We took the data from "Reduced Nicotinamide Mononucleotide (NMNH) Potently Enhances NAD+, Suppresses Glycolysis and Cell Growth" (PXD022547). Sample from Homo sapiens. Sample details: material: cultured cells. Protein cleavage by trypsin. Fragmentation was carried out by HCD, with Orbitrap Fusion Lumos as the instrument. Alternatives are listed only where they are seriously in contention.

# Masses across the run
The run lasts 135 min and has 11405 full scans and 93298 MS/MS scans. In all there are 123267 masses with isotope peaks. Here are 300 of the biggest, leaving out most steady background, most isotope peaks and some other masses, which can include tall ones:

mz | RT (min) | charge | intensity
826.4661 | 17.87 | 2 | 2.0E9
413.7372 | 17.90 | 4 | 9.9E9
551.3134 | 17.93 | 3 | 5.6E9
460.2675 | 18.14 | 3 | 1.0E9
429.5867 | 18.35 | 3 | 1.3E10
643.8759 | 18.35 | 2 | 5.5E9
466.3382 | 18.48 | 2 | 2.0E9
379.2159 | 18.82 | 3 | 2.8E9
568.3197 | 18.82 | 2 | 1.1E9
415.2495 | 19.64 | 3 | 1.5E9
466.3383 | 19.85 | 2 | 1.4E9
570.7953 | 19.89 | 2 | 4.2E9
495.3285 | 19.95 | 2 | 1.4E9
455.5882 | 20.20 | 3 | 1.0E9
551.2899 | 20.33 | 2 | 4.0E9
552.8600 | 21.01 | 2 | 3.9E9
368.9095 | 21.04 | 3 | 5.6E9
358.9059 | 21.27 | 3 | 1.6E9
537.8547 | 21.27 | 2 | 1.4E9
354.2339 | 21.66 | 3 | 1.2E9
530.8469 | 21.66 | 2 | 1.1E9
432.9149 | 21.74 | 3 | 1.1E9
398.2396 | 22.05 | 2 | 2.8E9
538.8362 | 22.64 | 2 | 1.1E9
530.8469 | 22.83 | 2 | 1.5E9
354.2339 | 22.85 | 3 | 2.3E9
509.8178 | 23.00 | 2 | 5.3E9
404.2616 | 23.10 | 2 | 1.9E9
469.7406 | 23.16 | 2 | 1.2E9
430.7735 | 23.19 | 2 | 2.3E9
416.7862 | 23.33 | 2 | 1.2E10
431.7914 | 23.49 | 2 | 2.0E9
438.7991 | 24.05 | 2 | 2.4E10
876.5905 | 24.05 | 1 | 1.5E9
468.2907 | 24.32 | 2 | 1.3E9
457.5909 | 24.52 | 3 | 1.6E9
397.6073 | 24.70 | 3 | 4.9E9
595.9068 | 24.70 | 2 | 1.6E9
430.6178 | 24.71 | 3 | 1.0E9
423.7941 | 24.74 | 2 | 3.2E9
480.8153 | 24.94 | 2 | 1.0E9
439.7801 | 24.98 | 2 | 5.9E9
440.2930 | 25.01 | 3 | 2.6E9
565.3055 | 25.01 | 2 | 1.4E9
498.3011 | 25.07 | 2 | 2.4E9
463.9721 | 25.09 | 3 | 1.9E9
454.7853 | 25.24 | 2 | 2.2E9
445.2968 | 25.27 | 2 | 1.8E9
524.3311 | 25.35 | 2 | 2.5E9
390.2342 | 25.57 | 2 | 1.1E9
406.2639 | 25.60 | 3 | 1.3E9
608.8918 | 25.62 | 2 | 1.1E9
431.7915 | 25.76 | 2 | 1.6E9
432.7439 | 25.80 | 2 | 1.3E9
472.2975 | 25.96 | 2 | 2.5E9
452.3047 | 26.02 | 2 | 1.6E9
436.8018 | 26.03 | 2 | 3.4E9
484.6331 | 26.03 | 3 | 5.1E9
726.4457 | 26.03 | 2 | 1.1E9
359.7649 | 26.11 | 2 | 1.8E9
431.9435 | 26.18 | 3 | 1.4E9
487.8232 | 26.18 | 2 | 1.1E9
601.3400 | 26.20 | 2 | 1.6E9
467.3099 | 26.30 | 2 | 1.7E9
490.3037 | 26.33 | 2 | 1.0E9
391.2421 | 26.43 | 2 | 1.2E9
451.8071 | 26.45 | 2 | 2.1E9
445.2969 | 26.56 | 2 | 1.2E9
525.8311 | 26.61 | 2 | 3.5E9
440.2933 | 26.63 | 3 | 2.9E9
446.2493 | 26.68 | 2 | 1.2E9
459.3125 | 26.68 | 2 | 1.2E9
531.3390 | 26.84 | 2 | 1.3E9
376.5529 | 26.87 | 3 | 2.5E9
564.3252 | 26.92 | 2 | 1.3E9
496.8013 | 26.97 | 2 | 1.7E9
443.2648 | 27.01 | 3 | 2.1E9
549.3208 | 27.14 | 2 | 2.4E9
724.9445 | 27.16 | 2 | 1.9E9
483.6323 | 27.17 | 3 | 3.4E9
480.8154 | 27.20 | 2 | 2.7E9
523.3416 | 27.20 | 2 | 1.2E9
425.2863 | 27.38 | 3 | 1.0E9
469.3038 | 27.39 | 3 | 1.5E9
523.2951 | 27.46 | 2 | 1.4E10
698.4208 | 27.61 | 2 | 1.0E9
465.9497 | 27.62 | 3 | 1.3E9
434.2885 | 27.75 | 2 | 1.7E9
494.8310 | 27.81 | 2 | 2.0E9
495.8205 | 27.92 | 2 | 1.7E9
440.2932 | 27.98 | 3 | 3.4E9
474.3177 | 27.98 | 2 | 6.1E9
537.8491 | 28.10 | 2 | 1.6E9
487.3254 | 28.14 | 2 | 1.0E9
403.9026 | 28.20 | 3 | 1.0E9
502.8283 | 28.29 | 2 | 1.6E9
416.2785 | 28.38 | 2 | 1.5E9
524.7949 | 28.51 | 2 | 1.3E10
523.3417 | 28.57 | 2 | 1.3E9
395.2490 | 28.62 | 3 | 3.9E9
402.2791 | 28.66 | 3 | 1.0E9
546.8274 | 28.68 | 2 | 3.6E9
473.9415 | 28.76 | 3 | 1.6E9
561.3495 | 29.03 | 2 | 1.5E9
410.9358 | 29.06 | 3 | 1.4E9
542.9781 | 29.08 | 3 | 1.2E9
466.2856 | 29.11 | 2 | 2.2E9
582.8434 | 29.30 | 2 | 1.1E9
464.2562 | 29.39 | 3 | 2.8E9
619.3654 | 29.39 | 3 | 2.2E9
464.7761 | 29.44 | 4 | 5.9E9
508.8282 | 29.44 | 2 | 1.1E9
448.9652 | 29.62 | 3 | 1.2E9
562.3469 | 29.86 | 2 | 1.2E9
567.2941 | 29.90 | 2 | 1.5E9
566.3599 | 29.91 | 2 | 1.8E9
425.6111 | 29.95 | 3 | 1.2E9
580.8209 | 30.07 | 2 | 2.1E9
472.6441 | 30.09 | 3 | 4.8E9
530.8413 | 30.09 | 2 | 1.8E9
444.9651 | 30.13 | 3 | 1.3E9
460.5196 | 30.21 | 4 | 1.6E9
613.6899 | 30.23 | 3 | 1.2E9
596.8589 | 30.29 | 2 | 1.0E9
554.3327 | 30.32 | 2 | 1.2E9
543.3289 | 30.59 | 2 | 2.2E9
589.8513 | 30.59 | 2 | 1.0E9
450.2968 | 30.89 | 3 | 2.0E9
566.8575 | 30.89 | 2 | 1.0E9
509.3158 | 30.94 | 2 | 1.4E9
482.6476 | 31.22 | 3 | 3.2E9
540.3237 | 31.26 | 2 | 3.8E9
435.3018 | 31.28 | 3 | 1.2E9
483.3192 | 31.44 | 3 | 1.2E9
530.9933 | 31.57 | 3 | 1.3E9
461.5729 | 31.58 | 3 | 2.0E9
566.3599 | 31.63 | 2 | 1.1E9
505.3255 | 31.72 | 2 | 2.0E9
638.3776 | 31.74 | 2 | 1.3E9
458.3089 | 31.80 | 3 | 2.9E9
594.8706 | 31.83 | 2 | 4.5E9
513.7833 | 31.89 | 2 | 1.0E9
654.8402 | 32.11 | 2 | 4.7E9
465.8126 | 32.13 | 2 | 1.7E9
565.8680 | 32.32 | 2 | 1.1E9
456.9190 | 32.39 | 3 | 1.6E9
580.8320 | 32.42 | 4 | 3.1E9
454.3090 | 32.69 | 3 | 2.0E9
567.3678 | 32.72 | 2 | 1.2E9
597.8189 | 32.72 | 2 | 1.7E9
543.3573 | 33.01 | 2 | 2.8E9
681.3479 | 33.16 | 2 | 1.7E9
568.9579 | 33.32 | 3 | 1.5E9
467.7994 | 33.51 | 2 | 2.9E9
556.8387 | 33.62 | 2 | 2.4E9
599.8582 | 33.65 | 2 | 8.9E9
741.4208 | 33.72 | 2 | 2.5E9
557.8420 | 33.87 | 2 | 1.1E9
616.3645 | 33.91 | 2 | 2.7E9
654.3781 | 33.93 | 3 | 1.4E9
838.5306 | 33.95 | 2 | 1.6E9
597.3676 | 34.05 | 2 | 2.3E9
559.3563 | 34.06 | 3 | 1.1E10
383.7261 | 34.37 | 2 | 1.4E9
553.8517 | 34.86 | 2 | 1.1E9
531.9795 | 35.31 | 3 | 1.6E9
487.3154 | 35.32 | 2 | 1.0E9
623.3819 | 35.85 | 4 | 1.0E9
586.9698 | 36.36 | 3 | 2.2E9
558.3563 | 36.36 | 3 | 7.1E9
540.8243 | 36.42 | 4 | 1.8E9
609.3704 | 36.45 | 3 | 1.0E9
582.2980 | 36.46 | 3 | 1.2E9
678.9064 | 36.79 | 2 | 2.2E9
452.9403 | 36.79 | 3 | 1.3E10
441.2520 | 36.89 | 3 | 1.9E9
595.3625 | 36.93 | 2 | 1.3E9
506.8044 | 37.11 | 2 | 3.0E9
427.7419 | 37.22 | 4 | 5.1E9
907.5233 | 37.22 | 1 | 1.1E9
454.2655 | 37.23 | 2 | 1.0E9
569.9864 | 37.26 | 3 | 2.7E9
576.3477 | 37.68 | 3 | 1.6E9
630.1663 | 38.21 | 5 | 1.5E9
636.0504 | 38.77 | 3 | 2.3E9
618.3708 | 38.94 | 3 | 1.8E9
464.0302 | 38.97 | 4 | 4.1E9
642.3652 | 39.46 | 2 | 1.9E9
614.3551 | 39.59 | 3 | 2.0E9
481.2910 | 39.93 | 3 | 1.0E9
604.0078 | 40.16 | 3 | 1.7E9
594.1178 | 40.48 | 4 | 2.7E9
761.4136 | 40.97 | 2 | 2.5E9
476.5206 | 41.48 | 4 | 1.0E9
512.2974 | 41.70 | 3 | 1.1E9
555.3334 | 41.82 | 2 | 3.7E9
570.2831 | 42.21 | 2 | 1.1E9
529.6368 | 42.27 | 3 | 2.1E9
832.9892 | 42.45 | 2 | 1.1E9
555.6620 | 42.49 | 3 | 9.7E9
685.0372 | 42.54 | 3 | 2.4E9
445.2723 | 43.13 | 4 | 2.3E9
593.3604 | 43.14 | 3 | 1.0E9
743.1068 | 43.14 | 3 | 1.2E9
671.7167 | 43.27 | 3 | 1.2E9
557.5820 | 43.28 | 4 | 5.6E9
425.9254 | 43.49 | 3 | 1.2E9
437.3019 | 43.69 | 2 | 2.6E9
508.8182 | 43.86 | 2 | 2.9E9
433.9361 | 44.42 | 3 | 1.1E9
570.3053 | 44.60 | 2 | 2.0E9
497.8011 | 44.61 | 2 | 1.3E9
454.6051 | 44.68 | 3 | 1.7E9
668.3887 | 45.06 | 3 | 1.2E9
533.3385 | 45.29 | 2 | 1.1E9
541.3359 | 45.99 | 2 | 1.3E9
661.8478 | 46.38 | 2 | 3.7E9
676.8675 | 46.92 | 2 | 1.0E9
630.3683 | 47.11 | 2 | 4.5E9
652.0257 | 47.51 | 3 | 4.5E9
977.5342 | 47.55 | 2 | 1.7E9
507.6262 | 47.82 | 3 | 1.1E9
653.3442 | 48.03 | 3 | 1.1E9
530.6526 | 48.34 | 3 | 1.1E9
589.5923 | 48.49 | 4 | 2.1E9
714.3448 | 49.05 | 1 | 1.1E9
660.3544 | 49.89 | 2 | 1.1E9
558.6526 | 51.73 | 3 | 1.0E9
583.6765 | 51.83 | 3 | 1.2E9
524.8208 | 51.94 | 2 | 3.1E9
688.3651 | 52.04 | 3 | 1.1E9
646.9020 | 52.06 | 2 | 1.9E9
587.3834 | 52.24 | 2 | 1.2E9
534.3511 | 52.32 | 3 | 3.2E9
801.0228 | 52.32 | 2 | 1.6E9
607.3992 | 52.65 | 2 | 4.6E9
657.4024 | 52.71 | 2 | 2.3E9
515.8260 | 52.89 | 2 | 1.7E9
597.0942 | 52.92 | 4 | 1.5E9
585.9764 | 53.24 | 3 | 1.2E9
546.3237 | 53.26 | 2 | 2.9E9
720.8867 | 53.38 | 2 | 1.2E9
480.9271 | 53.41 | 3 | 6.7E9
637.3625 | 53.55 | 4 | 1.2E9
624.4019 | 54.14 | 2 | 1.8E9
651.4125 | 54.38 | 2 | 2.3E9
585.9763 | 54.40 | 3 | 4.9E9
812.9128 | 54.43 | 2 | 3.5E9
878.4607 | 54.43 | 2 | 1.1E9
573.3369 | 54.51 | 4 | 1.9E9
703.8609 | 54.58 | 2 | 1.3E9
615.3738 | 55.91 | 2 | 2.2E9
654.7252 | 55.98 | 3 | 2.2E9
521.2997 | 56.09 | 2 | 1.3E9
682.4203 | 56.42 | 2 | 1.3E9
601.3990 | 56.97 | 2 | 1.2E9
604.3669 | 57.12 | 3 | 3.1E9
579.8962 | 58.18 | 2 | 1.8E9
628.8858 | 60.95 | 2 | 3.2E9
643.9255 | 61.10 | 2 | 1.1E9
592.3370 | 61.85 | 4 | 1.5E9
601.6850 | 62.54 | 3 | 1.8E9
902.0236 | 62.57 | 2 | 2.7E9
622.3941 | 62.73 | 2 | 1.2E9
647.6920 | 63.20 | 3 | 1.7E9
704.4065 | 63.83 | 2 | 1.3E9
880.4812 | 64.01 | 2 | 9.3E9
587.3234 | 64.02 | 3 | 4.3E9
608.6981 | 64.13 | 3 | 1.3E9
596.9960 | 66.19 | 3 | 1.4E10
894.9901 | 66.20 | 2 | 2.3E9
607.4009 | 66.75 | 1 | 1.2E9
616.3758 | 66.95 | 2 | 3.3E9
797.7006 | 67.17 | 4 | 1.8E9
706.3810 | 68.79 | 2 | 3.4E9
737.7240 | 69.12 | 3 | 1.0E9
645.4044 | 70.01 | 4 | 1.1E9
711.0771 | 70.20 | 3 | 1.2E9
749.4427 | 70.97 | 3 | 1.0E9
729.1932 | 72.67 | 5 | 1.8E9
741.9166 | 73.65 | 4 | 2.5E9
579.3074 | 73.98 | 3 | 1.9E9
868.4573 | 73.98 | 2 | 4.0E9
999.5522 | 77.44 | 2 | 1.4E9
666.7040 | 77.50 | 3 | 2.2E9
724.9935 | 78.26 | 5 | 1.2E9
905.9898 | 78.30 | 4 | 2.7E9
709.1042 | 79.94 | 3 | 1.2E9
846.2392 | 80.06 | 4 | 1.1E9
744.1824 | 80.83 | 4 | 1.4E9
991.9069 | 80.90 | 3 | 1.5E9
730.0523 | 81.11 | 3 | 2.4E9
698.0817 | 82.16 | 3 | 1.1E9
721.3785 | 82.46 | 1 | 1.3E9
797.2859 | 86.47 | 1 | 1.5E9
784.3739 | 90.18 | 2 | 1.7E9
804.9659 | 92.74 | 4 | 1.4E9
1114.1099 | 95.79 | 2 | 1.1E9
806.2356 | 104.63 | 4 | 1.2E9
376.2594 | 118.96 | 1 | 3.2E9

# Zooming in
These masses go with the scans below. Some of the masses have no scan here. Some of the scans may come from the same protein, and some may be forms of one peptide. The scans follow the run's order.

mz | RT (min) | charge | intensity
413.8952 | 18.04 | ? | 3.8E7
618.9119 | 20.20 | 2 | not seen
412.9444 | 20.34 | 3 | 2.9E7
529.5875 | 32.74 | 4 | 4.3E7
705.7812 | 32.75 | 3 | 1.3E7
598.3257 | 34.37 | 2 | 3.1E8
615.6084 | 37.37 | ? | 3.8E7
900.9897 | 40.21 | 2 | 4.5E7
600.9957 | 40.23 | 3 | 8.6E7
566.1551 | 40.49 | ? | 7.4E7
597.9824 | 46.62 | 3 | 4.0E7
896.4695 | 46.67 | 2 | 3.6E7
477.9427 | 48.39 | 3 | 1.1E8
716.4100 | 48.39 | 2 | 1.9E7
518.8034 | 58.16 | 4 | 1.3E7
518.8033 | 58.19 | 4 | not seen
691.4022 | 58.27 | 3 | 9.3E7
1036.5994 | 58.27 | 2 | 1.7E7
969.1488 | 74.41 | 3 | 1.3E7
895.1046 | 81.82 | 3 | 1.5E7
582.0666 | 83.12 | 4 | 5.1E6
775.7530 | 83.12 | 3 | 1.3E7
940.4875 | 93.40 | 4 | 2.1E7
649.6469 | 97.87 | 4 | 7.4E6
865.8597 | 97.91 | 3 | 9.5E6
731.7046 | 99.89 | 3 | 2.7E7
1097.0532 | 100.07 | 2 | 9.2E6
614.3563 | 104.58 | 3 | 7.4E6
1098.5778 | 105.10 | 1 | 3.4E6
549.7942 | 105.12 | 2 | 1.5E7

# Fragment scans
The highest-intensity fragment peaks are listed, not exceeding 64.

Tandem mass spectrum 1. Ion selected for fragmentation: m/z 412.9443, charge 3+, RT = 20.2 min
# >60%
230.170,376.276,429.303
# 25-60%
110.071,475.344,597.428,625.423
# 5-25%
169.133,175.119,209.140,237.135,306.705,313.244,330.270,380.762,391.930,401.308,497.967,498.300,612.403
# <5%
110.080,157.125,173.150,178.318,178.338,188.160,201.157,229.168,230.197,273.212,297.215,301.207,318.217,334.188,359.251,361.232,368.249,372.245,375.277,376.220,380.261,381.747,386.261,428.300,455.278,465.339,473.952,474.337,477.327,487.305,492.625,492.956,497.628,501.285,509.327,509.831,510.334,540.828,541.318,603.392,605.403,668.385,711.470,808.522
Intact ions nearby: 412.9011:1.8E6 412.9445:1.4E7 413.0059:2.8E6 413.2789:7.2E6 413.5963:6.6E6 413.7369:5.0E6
ID: K(tmt)APVHVK(tmt) (prob. 75%)
Protein: Bifunctional glutamate/proline--tRNA ligase (EPRS1, P07814), if the peptide is right
Marked peaks: 429.303 = b2, 230.170 = cleaved tag, 376.276 = y1, 110.071 = H immonium, 475.344 = y2, 625.423 = b4, 597.428 = a4, 306.705 = y3++, 612.403 = y3, 401.308 = a2, 209.140 = int(VH-CO), 237.135 = int(VH), 330.270 = a1, 711.470 = y4, 359.251 = y1-NH3, 381.747 = b5++, 808.522 = y5, 509.327 = b3-NH3, 334.188 = int(PVH)

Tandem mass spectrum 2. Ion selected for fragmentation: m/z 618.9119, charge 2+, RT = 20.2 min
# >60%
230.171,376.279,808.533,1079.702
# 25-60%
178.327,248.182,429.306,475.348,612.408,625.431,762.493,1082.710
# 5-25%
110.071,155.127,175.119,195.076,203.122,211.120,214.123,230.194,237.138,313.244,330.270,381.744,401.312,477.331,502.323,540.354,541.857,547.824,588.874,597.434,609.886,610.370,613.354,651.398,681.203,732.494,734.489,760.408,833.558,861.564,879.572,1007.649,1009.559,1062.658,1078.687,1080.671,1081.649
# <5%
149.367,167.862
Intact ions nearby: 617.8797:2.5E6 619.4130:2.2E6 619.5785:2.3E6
ID: K(tmt)APVHVK(tmt) (prob. 55%); or (tmt)-KAPVHVK(tmt) (prob. 10%)
These differ only in where the modification sits.
Protein: Bifunctional glutamate/proline--tRNA ligase (EPRS1, P07814), if the peptide is right
Marked peaks for the first candidate: 230.171 = cleaved tag, 808.533 = y5, 376.279 = y1, 475.348 = y2, 429.306 = b2, 612.408 = y3, 625.431 = b4, 762.493 = b5, 110.071 = H immonium, 597.434 = a4, 861.564 = b6, 401.312 = a2, 879.572 = y6, 330.270 = a1, 381.744 = b5++

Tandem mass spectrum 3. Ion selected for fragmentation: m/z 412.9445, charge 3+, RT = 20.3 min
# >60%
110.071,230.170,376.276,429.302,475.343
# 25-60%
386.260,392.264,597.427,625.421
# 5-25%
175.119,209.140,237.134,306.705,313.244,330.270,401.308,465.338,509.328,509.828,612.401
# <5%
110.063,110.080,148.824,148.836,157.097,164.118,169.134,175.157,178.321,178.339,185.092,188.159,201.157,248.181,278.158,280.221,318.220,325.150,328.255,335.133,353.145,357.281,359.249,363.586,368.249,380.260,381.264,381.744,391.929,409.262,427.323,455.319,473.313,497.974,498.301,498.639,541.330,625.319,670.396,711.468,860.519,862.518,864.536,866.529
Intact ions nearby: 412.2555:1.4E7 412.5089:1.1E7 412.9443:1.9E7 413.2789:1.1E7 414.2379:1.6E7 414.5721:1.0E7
ID: K(tmt)APVHVK(tmt) (prob. 70%)
Protein: Bifunctional glutamate/proline--tRNA ligase (EPRS1, P07814), if the peptide is right
Marked peaks: 429.302 = b2, 230.170 = cleaved tag, 110.071 = H immonium, 376.276 = y1, 475.343 = y2, 625.421 = b4, 597.427 = a4, 306.705 = y3++, 612.401 = y3, 401.308 = a2, 209.140 = int(VH-CO), 330.270 = a1, 237.134 = int(VH), 509.328 = b3-NH3, 711.468 = y4, 359.249 = y1-NH3, 381.744 = b5++

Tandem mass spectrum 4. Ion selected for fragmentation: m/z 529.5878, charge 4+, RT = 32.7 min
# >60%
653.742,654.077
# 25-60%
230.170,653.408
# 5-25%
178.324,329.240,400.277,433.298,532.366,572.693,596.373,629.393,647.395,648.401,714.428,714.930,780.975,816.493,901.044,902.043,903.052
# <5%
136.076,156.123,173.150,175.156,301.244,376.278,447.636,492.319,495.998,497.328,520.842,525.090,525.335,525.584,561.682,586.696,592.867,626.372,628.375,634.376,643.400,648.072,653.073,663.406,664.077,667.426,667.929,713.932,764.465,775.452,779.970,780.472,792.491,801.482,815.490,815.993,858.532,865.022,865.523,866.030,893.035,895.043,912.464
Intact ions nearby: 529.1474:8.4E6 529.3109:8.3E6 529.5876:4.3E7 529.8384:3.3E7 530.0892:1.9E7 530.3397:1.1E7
ID: (tmt)-VAPEK(tmt)K(tmt)QDVGK(tmt) (prob. 99%)
Protein: Bifunctional glutamate/proline--tRNA ligase (EPRS1, P07814)
Marked peaks: 230.170 = cleaved tag, 532.366 = y3, 596.373 = y10+++, 329.240 = b1, 572.693 = y9+++, 433.298 = y2, 400.277 = b2, 647.395 = y4, 376.278 = y1, 497.328 = b3, 301.244 = a1, 525.335 = p-NH3++++, 447.636 = b6+++, 626.372 = b4, 792.491 = b8++, 775.452 = y5, 525.584 = p-NH3++++ 13C, 561.682 = b9+++, 492.319 = b5++, 858.532 = y9++, 525.090 = p-H2O++++

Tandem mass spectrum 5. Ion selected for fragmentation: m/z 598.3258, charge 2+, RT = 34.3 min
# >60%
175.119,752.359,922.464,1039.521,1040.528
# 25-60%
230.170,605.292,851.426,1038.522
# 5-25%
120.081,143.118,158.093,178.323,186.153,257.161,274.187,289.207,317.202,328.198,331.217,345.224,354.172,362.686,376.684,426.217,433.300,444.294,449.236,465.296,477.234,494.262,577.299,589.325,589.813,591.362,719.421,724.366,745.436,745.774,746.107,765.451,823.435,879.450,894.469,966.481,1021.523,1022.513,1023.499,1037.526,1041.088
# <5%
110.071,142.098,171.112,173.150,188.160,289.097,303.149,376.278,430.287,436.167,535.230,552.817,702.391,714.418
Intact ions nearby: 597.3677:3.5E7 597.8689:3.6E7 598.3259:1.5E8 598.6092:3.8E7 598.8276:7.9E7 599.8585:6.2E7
ID: (tmt)-SC(cam)QFVAVR (prob. 99%)
Protein: Bifunctional glutamate/proline--tRNA ligase (EPRS1, P07814)
Marked peaks: 922.464 = b6, 752.359 = b4, 175.119 = y1, 851.426 = b5, 605.292 = b3, 230.170 = cleaved tag, 724.366 = a4, 879.450 = y7, 120.081 = F immonium, 589.325 = p-H2O++, 257.161 = y2-NH3, 577.299 = a3, 823.435 = a5, 477.234 = b2, 158.093 = y1-NH3, 719.421 = y6, 328.198 = y3-NH3, 317.202 = b1, 591.362 = y5, 143.118 = int(VA-CO), 444.294 = y4, 345.224 = y3, 289.207 = a1, 589.813 = p-NH3++, 449.236 = a2, 894.469 = a6, 274.187 = y2, 171.112 = int(VA), 289.097 = int(C(cam)Q), 436.167 = int(C(cam)QF), 535.230 = int(C(cam)QFV), 702.391 = y6-NH3

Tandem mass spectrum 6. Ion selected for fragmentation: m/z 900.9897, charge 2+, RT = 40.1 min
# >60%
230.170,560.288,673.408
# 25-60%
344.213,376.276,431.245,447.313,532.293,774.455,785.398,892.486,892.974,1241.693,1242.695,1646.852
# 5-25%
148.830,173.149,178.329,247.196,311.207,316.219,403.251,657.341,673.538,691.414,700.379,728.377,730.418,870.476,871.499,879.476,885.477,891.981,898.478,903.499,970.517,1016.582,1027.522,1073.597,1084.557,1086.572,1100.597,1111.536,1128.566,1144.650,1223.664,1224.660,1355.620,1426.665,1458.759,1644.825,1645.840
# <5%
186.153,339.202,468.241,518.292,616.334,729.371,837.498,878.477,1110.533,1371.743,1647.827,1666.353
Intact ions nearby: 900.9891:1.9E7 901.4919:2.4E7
ID: (tmt)-NSEPAGLETPEAK(tmt) (prob. 99%)
Protein: Bifunctional glutamate/proline--tRNA ligase (EPRS1, P07814)
Marked peaks: 560.288 = b3, 673.408 = y4, 230.170 = cleaved tag, 1242.695 = y10 13C, 376.276 = y1, 1241.693 = y10, 344.213 = b1, 532.293 = a3, 447.313 = y2, 774.455 = y5, 431.245 = b2, 785.398 = b6, 1027.522 = b8, 728.377 = b5, 903.499 = y6, 1128.566 = b9, 1073.597 = y8, 898.478 = b7, 316.219 = a1, 700.379 = a5, 403.251 = a2, 1016.582 = y7, 657.341 = b4, 1144.650 = y9, 891.981 = p-H2O++, 1224.660 = y10-NH3, 1111.536 = b9-NH3, 339.202 = int(PAGL), 468.241 = int(PAGLE)

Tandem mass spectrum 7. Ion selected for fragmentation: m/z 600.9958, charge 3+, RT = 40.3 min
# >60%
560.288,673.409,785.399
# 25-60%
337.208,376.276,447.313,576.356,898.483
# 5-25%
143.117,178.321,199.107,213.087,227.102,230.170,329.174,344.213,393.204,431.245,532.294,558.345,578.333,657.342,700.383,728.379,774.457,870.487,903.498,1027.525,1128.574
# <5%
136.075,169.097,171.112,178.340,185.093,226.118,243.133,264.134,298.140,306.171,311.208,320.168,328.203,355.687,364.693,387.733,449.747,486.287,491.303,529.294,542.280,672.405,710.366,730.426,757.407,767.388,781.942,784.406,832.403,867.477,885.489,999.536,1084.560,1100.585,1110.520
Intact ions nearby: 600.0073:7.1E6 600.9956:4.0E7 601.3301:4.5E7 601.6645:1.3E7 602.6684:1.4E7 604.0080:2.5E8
Same neutral mass as scan 6, at another charge and at about the same time. Shared peaks include scan 6's b7, b8, b9, y1, y2, y4, y5 and y6.
ID: (tmt)-NSEPAGLETPEAK(tmt) (prob. 99%)
Protein: Bifunctional glutamate/proline--tRNA ligase (EPRS1, P07814)
Marked peaks: 785.399 = b6, 673.409 = y4, 560.288 = b3, 447.313 = y2, 576.356 = y3, 337.208 = y4++, 376.276 = y1, 898.483 = b7, 728.379 = b5, 1027.525 = b8, 230.170 = cleaved tag, 199.107 = int(TP), 774.457 = y5, 870.487 = a7, 227.102 = int(EP), 532.294 = a3, 143.117 = int(GL-CO), 431.245 = b2, 344.213 = b1, 558.345 = y3-H2O, 1128.574 = b9, 700.383 = a5, 657.342 = b4, 903.498 = y6, 226.118 = int(PAG), 171.112 = int(GL), 885.489 = y6-H2O, 757.407 = a6, 387.733 = y5++, 328.203 = y4-H2O++, 999.536 = a8, 243.133 = int(LE), 542.280 = b3-H2O, 298.140 = int(EPA), 767.388 = b6-H2O, 710.366 = b5-H2O, 1100.585 = a9, 169.097 = int(PA)

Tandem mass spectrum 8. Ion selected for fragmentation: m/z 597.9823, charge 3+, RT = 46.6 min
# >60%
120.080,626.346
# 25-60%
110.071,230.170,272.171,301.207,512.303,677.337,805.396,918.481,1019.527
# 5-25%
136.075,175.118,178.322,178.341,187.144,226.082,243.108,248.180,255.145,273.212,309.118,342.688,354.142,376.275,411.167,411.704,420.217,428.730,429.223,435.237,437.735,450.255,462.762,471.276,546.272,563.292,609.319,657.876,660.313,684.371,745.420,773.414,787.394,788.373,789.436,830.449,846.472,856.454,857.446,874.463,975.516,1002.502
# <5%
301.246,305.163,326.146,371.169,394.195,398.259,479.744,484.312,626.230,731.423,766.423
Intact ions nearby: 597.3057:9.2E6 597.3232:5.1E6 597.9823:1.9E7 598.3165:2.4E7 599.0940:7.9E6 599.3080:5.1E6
ID: (tmt)-APNNFTIQNQYPR (prob. 99%)
Protein: Retrotransposon-derived protein PEG10 (PEG10, Q86TG7)
Marked peaks: 626.346 = b4, 120.080 = F immonium, 805.396 = y6, 301.207 = b1, 512.303 = b3, 1019.527 = y8, 918.481 = y7, 230.170 = cleaved tag, 272.171 = y2, 677.337 = y5, 874.463 = b6, 773.414 = b5, 788.373 = y6-NH3, 856.454 = b6-H2O, 255.145 = y2-NH3, 435.237 = y3, 175.118 = y1, 745.420 = a5, 563.292 = y4, 136.075 = Y immonium, 273.212 = a1, 660.313 = y5-NH3, 243.108 = int(QN), 609.319 = b4-NH3, 546.272 = y4-NH3, 1002.502 = y8-NH3, 846.472 = a6, 484.312 = a3, 398.259 = b2, 326.146 = int(PNN), 371.169 = int(QNQ)

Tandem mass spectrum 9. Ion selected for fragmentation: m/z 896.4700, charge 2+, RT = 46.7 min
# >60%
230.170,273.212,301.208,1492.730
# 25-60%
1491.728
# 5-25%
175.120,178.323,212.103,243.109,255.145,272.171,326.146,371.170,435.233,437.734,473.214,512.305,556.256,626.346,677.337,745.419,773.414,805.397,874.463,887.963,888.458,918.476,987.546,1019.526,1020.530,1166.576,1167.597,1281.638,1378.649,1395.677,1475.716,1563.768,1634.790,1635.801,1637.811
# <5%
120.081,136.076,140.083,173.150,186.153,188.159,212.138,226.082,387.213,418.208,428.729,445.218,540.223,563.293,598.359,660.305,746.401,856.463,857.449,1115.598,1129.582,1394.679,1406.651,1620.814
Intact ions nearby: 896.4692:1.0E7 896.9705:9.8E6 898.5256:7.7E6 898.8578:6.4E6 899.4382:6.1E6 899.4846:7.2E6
Same neutral mass as scan 8, at another charge and at about the same time. Recurring here: scan 8's y1, y2, y3, y4, y5, y6, y7 and y8.
ID: (tmt)-APNNFTIQNQYPR (prob. 99%)
Protein: Retrotransposon-derived protein PEG10 (PEG10, Q86TG7)
Marked peaks: 230.170 = cleaved tag, 301.208 = b1, 273.212 = a1, 1491.728 = y12, 888.458 = p-NH3++ 13C, 255.145 = y2-NH3, 272.171 = y2, 1020.530 = y8 13C, 1019.526 = y8, 874.463 = b6, 987.546 = b7, 326.146 = int(PNN), 626.346 = b4, 887.963 = p-NH3++, 805.397 = y6, 243.109 = int(QN), 918.476 = y7, 212.103 = int(PN), 677.337 = y5, 773.414 = b5, 745.419 = a5, 435.233 = y3, 473.214 = int(PNNF), 175.120 = y1, 512.305 = b3, 371.170 = int(QNQ), 563.293 = y4, 1115.598 = b8, 1394.679 = y11, 418.208 = y3-NH3, 660.305 = y5-NH3, 136.076 = Y immonium, 120.081 = F immonium

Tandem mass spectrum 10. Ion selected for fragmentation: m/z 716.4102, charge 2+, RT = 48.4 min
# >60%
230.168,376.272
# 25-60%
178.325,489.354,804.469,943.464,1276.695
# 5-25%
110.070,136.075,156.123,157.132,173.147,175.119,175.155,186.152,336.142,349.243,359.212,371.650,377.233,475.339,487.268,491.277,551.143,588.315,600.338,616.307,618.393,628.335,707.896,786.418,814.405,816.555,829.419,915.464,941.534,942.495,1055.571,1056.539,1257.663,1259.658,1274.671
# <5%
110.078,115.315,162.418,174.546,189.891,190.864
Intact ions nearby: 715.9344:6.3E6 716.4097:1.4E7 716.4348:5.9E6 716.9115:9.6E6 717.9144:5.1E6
ID: (tmt)-FNHWELK(tmt) (prob. 99%)
Protein: Bifunctional glutamate/proline--tRNA ligase (EPRS1, P07814)
Marked peaks: 230.168 = cleaved tag, 376.272 = y1, 804.469 = y4, 489.354 = y2, 943.464 = b5, 628.335 = b3, 491.277 = b2, 600.338 = a3, 618.393 = y3, 786.418 = a4, 377.233 = b1, 707.896 = p-NH3++, 1056.539 = b6, 1055.571 = y6, 110.070 = H immonium, 814.405 = b4, 941.534 = y5, 915.464 = a5, 349.243 = a1

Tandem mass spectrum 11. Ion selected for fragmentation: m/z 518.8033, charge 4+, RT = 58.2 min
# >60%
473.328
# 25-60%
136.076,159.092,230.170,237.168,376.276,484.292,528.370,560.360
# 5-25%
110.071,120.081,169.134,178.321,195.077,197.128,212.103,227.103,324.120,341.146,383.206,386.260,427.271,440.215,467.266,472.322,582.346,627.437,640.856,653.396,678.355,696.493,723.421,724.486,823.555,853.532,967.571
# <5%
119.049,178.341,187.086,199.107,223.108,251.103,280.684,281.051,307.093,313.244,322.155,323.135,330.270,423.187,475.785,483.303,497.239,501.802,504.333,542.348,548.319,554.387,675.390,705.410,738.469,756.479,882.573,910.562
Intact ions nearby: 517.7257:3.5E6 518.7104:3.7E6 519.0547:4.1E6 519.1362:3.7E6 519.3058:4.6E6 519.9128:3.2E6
ID: NPEVGLK(tmt)PVWYSPK(tmt) (prob. 99%)
Protein: Bifunctional glutamate/proline--tRNA ligase (EPRS1, P07814)
Marked peaks: 473.328 = y2, 136.076 = Y immonium, 376.276 = y1, 230.170 = cleaved tag, 237.168 = y2++, 159.092 = W immonium, 484.292 = b7++, 528.370 = int(GLK(tmt)), 560.360 = y3, 341.146 = b3, 212.103 = b2, 627.437 = int(VGLK(tmt)), 195.077 = b2-NH3, 169.134 = int(PV-CO), 723.421 = y4, 967.571 = b7, 227.103 = int(PE), 440.215 = b4, 324.120 = b3-NH3, 853.532 = int(PEVGLK(tmt)), 197.128 = int(PV), 383.206 = int(PVW), 497.239 = b5, 554.387 = int(K(tmt)PV), 705.410 = y4-H2O, 675.390 = b10++, 199.107 = int(PE-CO), 542.348 = y3-H2O, 251.103 = int(YS), 423.187 = b4-NH3, 323.135 = b3-H2O, 280.684 = y3++, 223.108 = int(YS-CO)

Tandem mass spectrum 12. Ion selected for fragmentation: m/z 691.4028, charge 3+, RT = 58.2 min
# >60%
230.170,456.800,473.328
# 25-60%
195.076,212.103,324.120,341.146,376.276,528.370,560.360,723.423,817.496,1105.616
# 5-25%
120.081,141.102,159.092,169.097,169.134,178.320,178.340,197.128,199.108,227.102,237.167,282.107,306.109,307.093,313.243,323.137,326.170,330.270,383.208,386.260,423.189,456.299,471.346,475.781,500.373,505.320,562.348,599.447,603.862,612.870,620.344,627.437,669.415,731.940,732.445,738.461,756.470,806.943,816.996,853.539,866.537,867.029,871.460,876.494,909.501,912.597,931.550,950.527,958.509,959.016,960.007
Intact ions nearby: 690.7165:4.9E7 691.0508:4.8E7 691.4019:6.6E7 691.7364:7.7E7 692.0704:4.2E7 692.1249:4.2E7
The same neutral mass as scan 11, in a different charge state and at about the same time. Recurring here: scan 11's b2, b3, y1, y2, y2++, y3 and y4.
ID: NPEVGLK(tmt)PVWYSPK(tmt) (prob. 99%)
Protein: Bifunctional glutamate/proline--tRNA ligase (EPRS1, P07814)
Marked peaks: 473.328 = y2, 230.170 = cleaved tag, 528.370 = int(GLK(tmt)), 560.360 = y3, 376.276 = y1, 723.423 = y4, 212.103 = b2, 1105.616 = y7, 341.146 = b3, 195.076 = b2-NH3, 324.120 = b3-NH3, 909.501 = y5, 627.437 = int(VGLK(tmt)), 816.996 = y10++, 159.092 = W immonium, 731.940 = y8++, 383.208 = int(PVW), 323.137 = b3-H2O, 456.299 = y2-NH3, 237.167 = y2++, 866.537 = y11++, 423.189 = b4-NH3, 475.781 = b7-NH3++, 853.539 = int(PEVGLK(tmt)), 326.170 = int(PEV)

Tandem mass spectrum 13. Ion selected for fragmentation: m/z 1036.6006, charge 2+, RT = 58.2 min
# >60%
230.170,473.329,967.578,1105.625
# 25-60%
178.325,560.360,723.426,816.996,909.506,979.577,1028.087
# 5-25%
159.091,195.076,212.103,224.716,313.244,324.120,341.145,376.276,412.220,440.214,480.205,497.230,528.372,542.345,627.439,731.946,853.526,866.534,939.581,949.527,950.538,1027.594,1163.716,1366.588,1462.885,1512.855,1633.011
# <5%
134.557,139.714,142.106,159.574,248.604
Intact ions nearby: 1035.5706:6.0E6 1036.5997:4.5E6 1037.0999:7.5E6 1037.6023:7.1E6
Same neutral mass as scan 12, in a different charge state and at about the same time. Recurring here: scan 12's y2, y3, y4, y5, y7, y8++, y10++ and y11++.
ID: NPEVGLK(tmt)PVWYSPK(tmt) (prob. 99%)
Protein: Bifunctional glutamate/proline--tRNA ligase (EPRS1, P07814)
Marked peaks: 473.329 = y2, 1105.625 = y7, 230.170 = cleaved tag, 967.578 = b7, 560.360 = y3, 909.506 = y5, 1028.087 = p-NH3++, 979.577 = y13++, 816.996 = y10++, 723.426 = y4, 341.145 = b3, 212.103 = b2, 866.534 = y11++, 731.946 = y8++, 939.581 = a7, 376.276 = y1, 1027.594 = p-H2O++, 440.214 = b4, 528.372 = int(GLK(tmt)), 195.076 = b2-NH3, 1512.855 = b11, 542.345 = y3-H2O, 324.120 = b3-NH3, 497.230 = b5, 627.439 = int(VGLK(tmt)), 1462.885 = y8, 412.220 = a4, 159.091 = W immonium, 480.205 = b5-NH3

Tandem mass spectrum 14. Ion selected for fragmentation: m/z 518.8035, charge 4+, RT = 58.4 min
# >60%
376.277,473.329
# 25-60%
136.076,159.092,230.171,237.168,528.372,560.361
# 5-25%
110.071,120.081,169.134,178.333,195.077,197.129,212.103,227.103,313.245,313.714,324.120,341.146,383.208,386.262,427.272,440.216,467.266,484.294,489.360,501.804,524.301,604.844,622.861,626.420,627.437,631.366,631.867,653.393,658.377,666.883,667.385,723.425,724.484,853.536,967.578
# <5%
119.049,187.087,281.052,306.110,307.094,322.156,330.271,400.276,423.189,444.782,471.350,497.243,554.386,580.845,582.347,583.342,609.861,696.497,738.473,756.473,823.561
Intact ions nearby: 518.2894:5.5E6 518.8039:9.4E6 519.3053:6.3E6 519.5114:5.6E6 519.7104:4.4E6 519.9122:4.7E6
The same precursor as scan 11 and at about the same time. Recurring here: that scan's b4, b7, b7++, y1, y2, y2++, y3 and y4.
ID: NPEVGLK(tmt)PVWYSPK(tmt) (prob. 99%)
Protein: Bifunctional glutamate/proline--tRNA ligase (EPRS1, P07814)
Marked peaks: 473.329 = y2, 376.277 = y1, 136.076 = Y immonium, 230.171 = cleaved tag, 159.092 = W immonium, 237.168 = y2++, 528.372 = int(GLK(tmt)), 560.361 = y3, 484.294 = b7++, 212.103 = b2, 341.146 = b3, 667.385 = b10-NH3++ 13C, 627.437 = int(VGLK(tmt)), 169.134 = int(PV-CO), 723.425 = y4, 195.077 = b2-NH3, 666.883 = b10-NH3++, 324.120 = b3-NH3, 227.103 = int(PE), 967.578 = b7, 440.216 = b4, 383.208 = int(PVW), 853.536 = int(PEVGLK(tmt)), 197.129 = int(PV), 524.301 = b8-NH3++, 653.393 = y13+++, 554.386 = int(K(tmt)PV), 471.350 = int(LK(tmt)), 423.189 = b4-NH3

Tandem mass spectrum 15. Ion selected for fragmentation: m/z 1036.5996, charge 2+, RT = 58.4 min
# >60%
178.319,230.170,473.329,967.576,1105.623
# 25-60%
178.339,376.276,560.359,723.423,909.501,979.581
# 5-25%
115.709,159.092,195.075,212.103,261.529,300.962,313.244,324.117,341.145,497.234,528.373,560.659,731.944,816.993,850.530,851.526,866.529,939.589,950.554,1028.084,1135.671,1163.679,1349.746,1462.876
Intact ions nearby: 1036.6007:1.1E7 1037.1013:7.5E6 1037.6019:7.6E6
Same neutral mass as scan 14, at another charge and at about the same time. Recurring here: that scan's b2, b3, b7, y1, y2, y3 and y4.
ID: NPEVGLK(tmt)PVWYSPK(tmt) (prob. 99%)
Protein: Bifunctional glutamate/proline--tRNA ligase (EPRS1, P07814)
Marked peaks: 1105.623 = y7, 473.329 = y2, 230.170 = cleaved tag, 967.576 = b7, 560.359 = y3, 723.423 = y4, 909.501 = y5, 376.276 = y1, 979.581 = y13++, 866.529 = y11++, 816.993 = y10++, 212.103 = b2, 731.944 = y8++, 341.145 = b3, 950.554 = b7-NH3, 1028.084 = p-NH3++, 1462.876 = y8, 528.373 = int(GLK(tmt)), 497.234 = b5, 324.117 = b3-NH3, 195.075 = b2-NH3, 159.092 = W immonium

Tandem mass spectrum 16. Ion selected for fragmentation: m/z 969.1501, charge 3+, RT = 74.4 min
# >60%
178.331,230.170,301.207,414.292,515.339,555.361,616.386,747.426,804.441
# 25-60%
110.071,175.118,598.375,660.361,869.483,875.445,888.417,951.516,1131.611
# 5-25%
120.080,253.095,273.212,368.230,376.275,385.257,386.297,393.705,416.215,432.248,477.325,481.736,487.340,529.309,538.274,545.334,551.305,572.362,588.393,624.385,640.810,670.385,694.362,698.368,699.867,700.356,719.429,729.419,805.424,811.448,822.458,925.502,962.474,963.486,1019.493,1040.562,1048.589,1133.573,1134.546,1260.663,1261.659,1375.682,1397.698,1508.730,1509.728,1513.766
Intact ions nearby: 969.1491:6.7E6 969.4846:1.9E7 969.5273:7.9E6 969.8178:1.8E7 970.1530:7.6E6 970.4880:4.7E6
ID: (tmt)-AMIDSGASGNFIDHEYVAQN(deam)GIPLR (prob. 99%)
Protein: Retrotransposon-derived protein PEG10 (PEG10, Q86TG7)
Marked peaks: 301.207 = b1, 555.361 = y5, 230.170 = cleaved tag, 110.071 = H immonium, 660.361 = b4, 869.483 = y8, 951.516 = y9-NH3, 875.445 = b7, 1131.611 = y10, 175.118 = y1, 273.212 = a1, 368.230 = y3-NH3, 120.080 = F immonium, 385.257 = y3, 670.385 = y6, 432.248 = b2, 1261.659 = y11 13C, 963.486 = p-NH3+++, 962.474 = b8, 1260.663 = y11, 1019.493 = b9, 1375.682 = b12-H2O, 545.334 = b3, 1397.698 = y12, 1508.730 = b13

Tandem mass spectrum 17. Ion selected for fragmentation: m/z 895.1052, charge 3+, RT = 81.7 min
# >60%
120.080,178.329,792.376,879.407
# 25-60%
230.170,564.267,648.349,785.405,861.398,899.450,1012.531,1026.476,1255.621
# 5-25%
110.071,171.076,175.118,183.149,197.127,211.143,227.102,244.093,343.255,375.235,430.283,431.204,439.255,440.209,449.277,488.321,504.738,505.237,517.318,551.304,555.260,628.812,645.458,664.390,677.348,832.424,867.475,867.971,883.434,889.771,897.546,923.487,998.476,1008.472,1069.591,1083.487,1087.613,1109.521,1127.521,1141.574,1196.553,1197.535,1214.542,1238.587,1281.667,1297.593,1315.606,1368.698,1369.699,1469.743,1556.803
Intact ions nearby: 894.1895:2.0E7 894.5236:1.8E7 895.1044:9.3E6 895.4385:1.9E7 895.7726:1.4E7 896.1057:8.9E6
ID: (tmt)-LSSC(cam)DSFTSTINELNHC(cam)LSLR (prob. 99%)
Protein: Bifunctional glutamate/proline--tRNA ligase (EPRS1, P07814)
Marked peaks: 879.407 = b6, 120.080 = F immonium, 792.376 = b5, 899.450 = y7, 1255.621 = y10, 1026.476 = b7, 648.349 = y5, 230.170 = cleaved tag, 861.398 = b6-H2O, 1012.531 = y8, 785.405 = y6, 1141.574 = y9, 175.118 = y1, 1127.521 = b8, 1238.587 = y10-NH3, 1369.699 = y11 13C, 343.255 = b1, 1368.698 = y11, 1297.593 = b10-H2O, 110.071 = H immonium, 430.283 = b2, 488.321 = y4, 677.348 = b4, 1196.553 = b9-H2O, 998.476 = a7, 1315.606 = b10, 517.318 = b3, 375.235 = y3, 1469.743 = y12, 244.093 = int(NE), 1214.542 = b9, 1109.521 = b8-H2O, 1008.472 = b7-H2O, 1556.803 = y13

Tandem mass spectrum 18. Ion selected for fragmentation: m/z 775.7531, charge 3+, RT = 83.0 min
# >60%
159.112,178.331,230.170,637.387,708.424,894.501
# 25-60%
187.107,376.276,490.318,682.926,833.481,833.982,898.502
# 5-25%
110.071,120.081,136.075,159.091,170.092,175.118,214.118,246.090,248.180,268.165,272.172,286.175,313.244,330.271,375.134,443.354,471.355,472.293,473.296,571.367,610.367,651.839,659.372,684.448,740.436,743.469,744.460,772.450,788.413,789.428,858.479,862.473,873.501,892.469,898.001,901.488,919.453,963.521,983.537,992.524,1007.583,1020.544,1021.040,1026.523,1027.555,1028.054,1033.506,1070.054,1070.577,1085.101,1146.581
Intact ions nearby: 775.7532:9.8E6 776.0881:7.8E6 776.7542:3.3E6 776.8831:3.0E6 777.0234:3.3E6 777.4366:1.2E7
ID: SVVNMEWDK(tmt)IWAFNK(tmt) (prob. 99%)
Protein: Bifunctional glutamate/proline--tRNA ligase (EPRS1, P07814)
Marked peaks: 230.170 = cleaved tag, 159.112 = a2, 637.387 = y3, 708.424 = y4, 894.501 = y5, 490.318 = y2, 376.276 = y1, 187.107 = b2, 833.982 = y9++ 13C, 682.926 = y7++, 898.502 = y10++ 13C, 833.481 = y9++, 159.091 = W immonium, 1021.040 = y12++ 13C, 120.081 = F immonium, 788.413 = int(EWDK(tmt)), 772.450 = int(WDK(tmt)I), 214.118 = int(VN), 659.372 = int(WDK(tmt)), 473.296 = y2-NH3, 898.001 = y10++, 1007.583 = y6, 740.436 = y8++, 963.521 = y11++, 1020.544 = y12++, 286.175 = b3, 246.090 = int(NM), 375.134 = int(NME), 268.165 = b3-H2O

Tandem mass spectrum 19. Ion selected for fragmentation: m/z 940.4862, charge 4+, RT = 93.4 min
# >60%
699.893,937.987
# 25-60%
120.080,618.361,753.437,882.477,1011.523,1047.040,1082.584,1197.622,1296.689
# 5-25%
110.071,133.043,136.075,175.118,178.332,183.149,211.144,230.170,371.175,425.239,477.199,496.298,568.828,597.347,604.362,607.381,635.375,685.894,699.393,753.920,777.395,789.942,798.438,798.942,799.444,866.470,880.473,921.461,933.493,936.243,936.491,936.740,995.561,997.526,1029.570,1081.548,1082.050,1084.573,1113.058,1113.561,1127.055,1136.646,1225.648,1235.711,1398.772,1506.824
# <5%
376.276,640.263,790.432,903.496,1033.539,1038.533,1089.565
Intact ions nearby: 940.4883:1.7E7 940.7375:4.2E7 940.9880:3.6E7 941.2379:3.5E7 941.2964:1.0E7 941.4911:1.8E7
ID: (tmt)-TGNK(tmt)YNVYPTYDFAC(cam)PIVDSIEGVTHALR (prob. 99%)
Protein: Bifunctional glutamate/proline--tRNA ligase (EPRS1, P07814)
Marked peaks: 699.893 = b8++, 937.987 = b12++, 618.361 = b7++, 1197.622 = y11, 1082.584 = y10, 882.477 = y8, 1047.040 = b14++, 1296.689 = y12, 753.437 = y7, 120.080 = F immonium, 1011.523 = b13++, 183.149 = int(PI-CO), 477.199 = int(PTYD), 799.444 = b10++ 13C, 1127.055 = b15++, 1506.824 = y14, 568.828 = b6++, 798.942 = b10++, 211.144 = int(PI), 1398.772 = b8, 133.043 = C(cam) immonium, 371.175 = int(C(cam)PI), 597.347 = y5, 1235.711 = b7, 995.561 = y9, 230.170 = cleaved tag, 136.075 = Y immonium, 880.473 = b11++, 110.071 = H immonium, 425.239 = int(PIVD), 496.298 = y4, 635.375 = int(NK(tmt)Y), 753.920 = y14++, 789.942 = b10-H2O++, 175.118 = y1, 1136.646 = b6, 1038.533 = b14-NH3++, 790.432 = b10-NH3++

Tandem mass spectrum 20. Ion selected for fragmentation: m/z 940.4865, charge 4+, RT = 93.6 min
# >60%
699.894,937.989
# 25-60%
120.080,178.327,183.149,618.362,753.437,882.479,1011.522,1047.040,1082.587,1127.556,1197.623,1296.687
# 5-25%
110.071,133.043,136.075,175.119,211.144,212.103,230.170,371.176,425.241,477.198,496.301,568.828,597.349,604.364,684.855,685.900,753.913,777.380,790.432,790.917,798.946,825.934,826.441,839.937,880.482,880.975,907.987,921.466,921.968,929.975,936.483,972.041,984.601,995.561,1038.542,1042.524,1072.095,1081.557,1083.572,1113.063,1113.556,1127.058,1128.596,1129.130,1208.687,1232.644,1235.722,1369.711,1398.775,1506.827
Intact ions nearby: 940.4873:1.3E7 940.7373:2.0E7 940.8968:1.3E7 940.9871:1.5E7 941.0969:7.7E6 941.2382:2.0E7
Same precursor as scan 19 and at about the same time. The peaks in common include scan 19's y7, y8, y9, y10, y11, y12, y14 and y14++.
ID: (tmt)-TGNK(tmt)YNVYPTYDFAC(cam)PIVDSIEGVTHALR (prob. 99%)
Protein: Bifunctional glutamate/proline--tRNA ligase (EPRS1, P07814)
Marked peaks: 699.894 = b8++, 937.989 = b12++, 618.362 = b7++, 1197.623 = y11, 1047.040 = b14++, 882.479 = y8, 1082.587 = y10, 753.437 = y7, 1296.687 = y12, 1011.522 = b13++, 1127.556 = b15++ 13C, 120.080 = F immonium, 183.149 = int(PI-CO), 477.198 = int(PTYD), 568.828 = b6++, 1506.827 = y14, 1398.775 = b8, 798.946 = b10++, 133.043 = C(cam) immonium, 1127.058 = b15++, 136.075 = Y immonium, 995.561 = y9, 597.349 = y5, 211.144 = int(PI), 1235.722 = b7, 425.241 = int(PIVD), 371.176 = int(C(cam)PI), 110.071 = H immonium, 790.432 = b10-NH3++, 880.482 = b11++, 230.170 = cleaved tag, 753.913 = y14++, 175.119 = y1, 496.301 = y4

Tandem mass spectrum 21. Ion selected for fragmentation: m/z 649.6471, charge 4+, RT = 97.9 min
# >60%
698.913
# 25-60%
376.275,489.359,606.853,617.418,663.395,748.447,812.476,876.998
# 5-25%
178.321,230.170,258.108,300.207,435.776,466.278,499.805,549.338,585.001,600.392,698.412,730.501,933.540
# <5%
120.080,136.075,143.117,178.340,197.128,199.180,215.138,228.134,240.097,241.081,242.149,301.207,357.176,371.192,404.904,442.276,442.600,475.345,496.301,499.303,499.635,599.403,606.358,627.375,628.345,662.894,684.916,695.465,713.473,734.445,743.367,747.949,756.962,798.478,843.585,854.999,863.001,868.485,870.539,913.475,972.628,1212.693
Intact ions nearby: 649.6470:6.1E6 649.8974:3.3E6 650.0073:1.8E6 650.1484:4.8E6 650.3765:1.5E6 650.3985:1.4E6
ID: (tmt)-APK(tmt)DQVDIAVQELLQLK(tmt) (prob. 99%)
Protein: Bifunctional glutamate/proline--tRNA ligase (EPRS1, P07814)
Marked peaks: 698.913 = b9++, 376.275 = y1, 606.853 = b7++, 876.998 = b12++, 748.447 = b10++, 489.359 = y2, 617.418 = y3, 663.395 = b8++, 812.476 = b11++, 730.501 = y4, 435.776 = b4++, 258.108 = int(QE), 230.170 = cleaved tag, 933.540 = b13++, 549.338 = b6++, 499.805 = b5++, 843.585 = y5, 301.207 = b1, 228.134 = int(QV), 242.149 = int(LQ), 599.403 = y3-H2O, 357.176 = int(VQE), 868.485 = b12-NH3++, 870.539 = b4, 854.999 = y13-NH3++, 240.097 = int(QE-H2O), 713.473 = y4-NH3, 972.628 = y6, 1212.693 = b7, 371.192 = int(QEL)

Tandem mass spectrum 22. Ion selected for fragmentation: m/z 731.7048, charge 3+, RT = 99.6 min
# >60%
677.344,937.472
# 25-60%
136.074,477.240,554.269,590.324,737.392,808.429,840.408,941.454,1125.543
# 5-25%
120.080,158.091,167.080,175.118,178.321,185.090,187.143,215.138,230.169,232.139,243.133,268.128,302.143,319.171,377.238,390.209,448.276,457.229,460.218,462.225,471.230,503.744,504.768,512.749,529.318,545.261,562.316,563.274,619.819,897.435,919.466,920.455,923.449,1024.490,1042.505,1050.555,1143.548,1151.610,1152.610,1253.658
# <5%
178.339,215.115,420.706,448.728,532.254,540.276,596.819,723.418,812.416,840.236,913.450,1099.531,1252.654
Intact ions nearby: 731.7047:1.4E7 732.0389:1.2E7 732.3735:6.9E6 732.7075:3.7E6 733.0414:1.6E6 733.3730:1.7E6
ID: (tmt)-FAGGDYTTTIEAFISASGR (prob. 99%)
Protein: Bifunctional glutamate/proline--tRNA ligase (EPRS1, P07814)
Marked peaks: 677.344 = b5, 937.472 = y9, 840.408 = b6, 808.429 = y8, 737.392 = y7, 477.240 = y5, 136.074 = Y immonium, 590.324 = y6, 1125.543 = b9-H2O, 941.454 = b7, 1050.555 = y10, 390.209 = y4, 120.080 = F immonium, 1143.548 = b9, 1024.490 = b8-H2O, 319.171 = y3, 923.449 = b7-H2O, 187.143 = int(TI-CO), 230.169 = cleaved tag, 1152.610 = y11 13C, 175.118 = y1, 1042.505 = b8, 1151.610 = y11, 215.138 = int(TI), 562.316 = b4, 232.139 = y2, 448.276 = b2, 302.143 = y3-NH3, 919.466 = y9-H2O, 377.238 = b1, 243.133 = int(IE), 1253.658 = y12 13C, 460.218 = y5-NH3, 158.091 = y1-NH3, 812.416 = a6, 215.115 = y2-NH3, 1252.654 = y12

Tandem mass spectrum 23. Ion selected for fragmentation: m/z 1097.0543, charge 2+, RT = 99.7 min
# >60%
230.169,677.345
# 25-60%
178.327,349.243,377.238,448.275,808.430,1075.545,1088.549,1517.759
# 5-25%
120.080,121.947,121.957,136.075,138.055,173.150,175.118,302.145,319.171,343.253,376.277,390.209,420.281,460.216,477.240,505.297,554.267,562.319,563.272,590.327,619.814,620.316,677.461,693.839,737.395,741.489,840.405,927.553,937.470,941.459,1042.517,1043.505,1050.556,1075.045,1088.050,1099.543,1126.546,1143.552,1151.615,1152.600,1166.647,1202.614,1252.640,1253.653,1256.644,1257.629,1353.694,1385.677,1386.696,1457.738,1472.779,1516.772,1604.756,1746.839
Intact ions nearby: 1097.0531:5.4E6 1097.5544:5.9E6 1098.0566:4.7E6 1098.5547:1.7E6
The same neutral mass as scan 22, in a different charge state and at about the same time. Recurring here: scan 22's y5, y6, y7, y8, y9, y10, y11 and y12.
ID: (tmt)-FAGGDYTTTIEAFISASGR (prob. 99%)
Protein: Bifunctional glutamate/proline--tRNA ligase (EPRS1, P07814)
Marked peaks: 230.169 = cleaved tag, 677.345 = b5, 377.238 = b1, 1088.549 = p-NH3++, 808.430 = y8, 349.243 = a1, 448.275 = b2, 1516.772 = y14, 175.118 = y1, 477.240 = y5, 505.297 = b3, 840.405 = b6, 1143.552 = b9, 1253.653 = y12 13C, 937.470 = y9, 1252.640 = y12, 420.281 = a2, 120.080 = F immonium, 1088.050 = p-H2O++, 1151.615 = y11, 941.459 = b7, 1353.694 = y13, 1042.517 = b8, 1050.556 = y10, 737.395 = y7, 136.075 = Y immonium, 319.171 = y3, 590.327 = y6, 1385.677 = b11, 460.216 = y5-NH3, 562.319 = b4, 1256.644 = b10, 390.209 = y4, 302.145 = y3-NH3

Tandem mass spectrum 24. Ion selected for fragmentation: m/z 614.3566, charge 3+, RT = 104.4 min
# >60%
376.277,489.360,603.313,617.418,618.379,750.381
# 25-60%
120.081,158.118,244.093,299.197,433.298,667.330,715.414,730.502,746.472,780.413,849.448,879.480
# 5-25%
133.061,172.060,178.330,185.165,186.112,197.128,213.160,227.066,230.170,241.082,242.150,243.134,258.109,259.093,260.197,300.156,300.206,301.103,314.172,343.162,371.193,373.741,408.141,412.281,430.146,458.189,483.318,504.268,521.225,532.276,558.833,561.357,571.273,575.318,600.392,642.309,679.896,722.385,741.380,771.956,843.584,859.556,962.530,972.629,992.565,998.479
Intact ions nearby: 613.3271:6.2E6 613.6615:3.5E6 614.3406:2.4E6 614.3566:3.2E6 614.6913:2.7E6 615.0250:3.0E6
Compared with scan 21, this peptide measures about 754.51 Da lighter. Shared peaks include that scan's y1, y2, y3, y4, y5 and y6. Moved by the same mass: scan 21's b7 to 458.189 (b4 here).
ID: DQVDIAVQELLQLK(tmt) (prob. 99%)
Protein: Bifunctional glutamate/proline--tRNA ligase (EPRS1, P07814)
Marked peaks: 376.277 = y1, 489.360 = y2, 617.418 = y3, 244.093 = b2, 730.502 = y4, 230.170 = cleaved tag, 642.309 = b6, 371.193 = int(QEL), 458.189 = b4, 998.479 = b9, 571.273 = b5, 741.380 = b7, 843.584 = y5, 300.156 = int(DIA), 972.629 = y6, 343.162 = b3, 227.066 = b2-NH3

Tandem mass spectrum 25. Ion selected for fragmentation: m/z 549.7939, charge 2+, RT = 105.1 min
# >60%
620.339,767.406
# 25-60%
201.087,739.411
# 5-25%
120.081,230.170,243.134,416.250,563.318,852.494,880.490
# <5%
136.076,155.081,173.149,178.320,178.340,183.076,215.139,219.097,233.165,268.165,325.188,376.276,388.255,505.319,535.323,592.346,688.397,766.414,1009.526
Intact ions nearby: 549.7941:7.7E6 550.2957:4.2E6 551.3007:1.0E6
ID: (tmt)-WFGFLEA (prob. 99%)
Protein: Bifunctional glutamate/proline--tRNA ligase (EPRS1, P07814)
Marked peaks: 767.406 = b4, 620.339 = b3, 739.411 = a4, 201.087 = y2-H2O, 120.081 = F immonium, 880.490 = b5, 416.250 = b1, 563.318 = b2, 230.170 = cleaved tag, 852.494 = a5, 243.134 = int(LE), 215.139 = int(LE-CO), 388.255 = a1, 535.323 = a2, 219.097 = y2, 1009.526 = b6, 592.346 = a3

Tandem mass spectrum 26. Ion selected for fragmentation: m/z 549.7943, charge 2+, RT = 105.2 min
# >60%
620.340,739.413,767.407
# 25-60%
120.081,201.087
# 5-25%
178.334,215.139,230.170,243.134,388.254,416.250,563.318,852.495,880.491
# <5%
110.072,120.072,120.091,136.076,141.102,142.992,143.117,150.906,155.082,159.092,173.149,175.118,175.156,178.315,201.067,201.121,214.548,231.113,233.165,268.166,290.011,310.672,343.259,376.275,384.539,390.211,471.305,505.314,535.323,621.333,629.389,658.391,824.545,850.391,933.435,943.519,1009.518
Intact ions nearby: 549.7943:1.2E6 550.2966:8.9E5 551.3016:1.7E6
Same precursor as scan 25 and at about the same time. The peaks in common include scan 25's b1, b2, b3, b4 and b5.
ID: (tmt)-WFGFLEA (prob. 98%)
Protein: Bifunctional glutamate/proline--tRNA ligase (EPRS1, P07814)
Marked peaks: 767.407 = b4, 620.340 = b3, 739.413 = a4, 201.087 = y2-H2O, 120.081 = F immonium, 230.170 = cleaved tag, 416.250 = b1, 880.491 = b5, 563.318 = b2, 852.495 = a5, 243.134 = int(LE), 215.139 = int(LE-CO), 388.254 = a1, 535.323 = a2, 159.092 = W immonium

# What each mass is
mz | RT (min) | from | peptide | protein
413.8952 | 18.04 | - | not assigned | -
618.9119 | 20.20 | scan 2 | K(tmt)APVHVK(tmt) (uncertain) | EPRS1, if the peptide is right
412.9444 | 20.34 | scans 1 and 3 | K(tmt)APVHVK(tmt) (uncertain) | EPRS1, if the peptide is right
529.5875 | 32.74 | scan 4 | (tmt)-VAPEK(tmt)K(tmt)QDVGK(tmt) | EPRS1
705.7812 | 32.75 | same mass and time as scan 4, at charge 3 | (tmt)-VAPEK(tmt)K(tmt)QDVGK(tmt) | EPRS1
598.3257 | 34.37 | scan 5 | (tmt)-SC(cam)QFVAVR | EPRS1
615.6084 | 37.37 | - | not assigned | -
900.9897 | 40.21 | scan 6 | (tmt)-NSEPAGLETPEAK(tmt) | EPRS1
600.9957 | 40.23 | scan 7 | (tmt)-NSEPAGLETPEAK(tmt) | EPRS1
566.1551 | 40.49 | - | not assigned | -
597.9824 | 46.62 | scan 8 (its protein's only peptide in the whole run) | (tmt)-APNNFTIQNQYPR | PEG10 (rests on one peptide)
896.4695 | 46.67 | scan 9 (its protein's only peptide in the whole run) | (tmt)-APNNFTIQNQYPR | PEG10 (rests on one peptide)
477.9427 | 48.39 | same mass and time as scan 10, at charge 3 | (tmt)-FNHWELK(tmt) | EPRS1
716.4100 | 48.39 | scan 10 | (tmt)-FNHWELK(tmt) | EPRS1
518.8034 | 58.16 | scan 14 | NPEVGLK(tmt)PVWYSPK(tmt) | EPRS1
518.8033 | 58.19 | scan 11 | NPEVGLK(tmt)PVWYSPK(tmt) | EPRS1
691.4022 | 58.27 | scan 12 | NPEVGLK(tmt)PVWYSPK(tmt) | EPRS1
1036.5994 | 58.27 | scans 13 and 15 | NPEVGLK(tmt)PVWYSPK(tmt) | EPRS1
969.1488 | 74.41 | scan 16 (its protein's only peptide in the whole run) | (tmt)-AMIDSGASGNFIDHEYVAQN(deam)GIPLR | PEG10 (rests on one peptide)
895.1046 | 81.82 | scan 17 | (tmt)-LSSC(cam)DSFTSTINELNHC(cam)LSLR | EPRS1
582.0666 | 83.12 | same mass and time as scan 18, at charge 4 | SVVNMEWDK(tmt)IWAFNK(tmt) | EPRS1
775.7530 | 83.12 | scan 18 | SVVNMEWDK(tmt)IWAFNK(tmt) | EPRS1
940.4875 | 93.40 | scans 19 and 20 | (tmt)-TGNK(tmt)YNVYPTYDFAC(cam)PIVDSIEGVTHALR | EPRS1
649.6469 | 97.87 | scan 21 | (tmt)-APK(tmt)DQVDIAVQELLQLK(tmt) | EPRS1
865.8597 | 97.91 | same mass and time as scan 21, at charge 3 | (tmt)-APK(tmt)DQVDIAVQELLQLK(tmt) | EPRS1
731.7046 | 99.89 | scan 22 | (tmt)-FAGGDYTTTIEAFISASGR | EPRS1
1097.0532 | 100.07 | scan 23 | (tmt)-FAGGDYTTTIEAFISASGR | EPRS1
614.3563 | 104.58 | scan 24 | DQVDIAVQELLQLK(tmt) | EPRS1
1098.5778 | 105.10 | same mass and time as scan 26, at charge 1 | (tmt)-WFGFLEA | EPRS1
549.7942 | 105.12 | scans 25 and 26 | (tmt)-WFGFLEA | EPRS1

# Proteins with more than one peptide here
- Scans 4, 5, 6, 7, 10, 11, 12, 13, 14, 15, 17, 18, 19, 20, 21, 22, 23, 24, 25 and 26: 12 peptides of Bifunctional glutamate/proline--tRNA ligase (EPRS1, P07814). These scans cover residues 89-109, 150-156, 176-186, 367-395, 483-497, 536-549, 890-902, 923-939, 1216-1234, 1355-1361 and 1376-1383 of its 1512 residues. Scans 1, 2 and 3 may belong here too.
- Scans 8, 9 and 16: 2 peptides of Retrotransposon-derived protein PEG10 (PEG10, Q86TG7). These scans cover residues 367-391 and 599-611 of its 708 residues.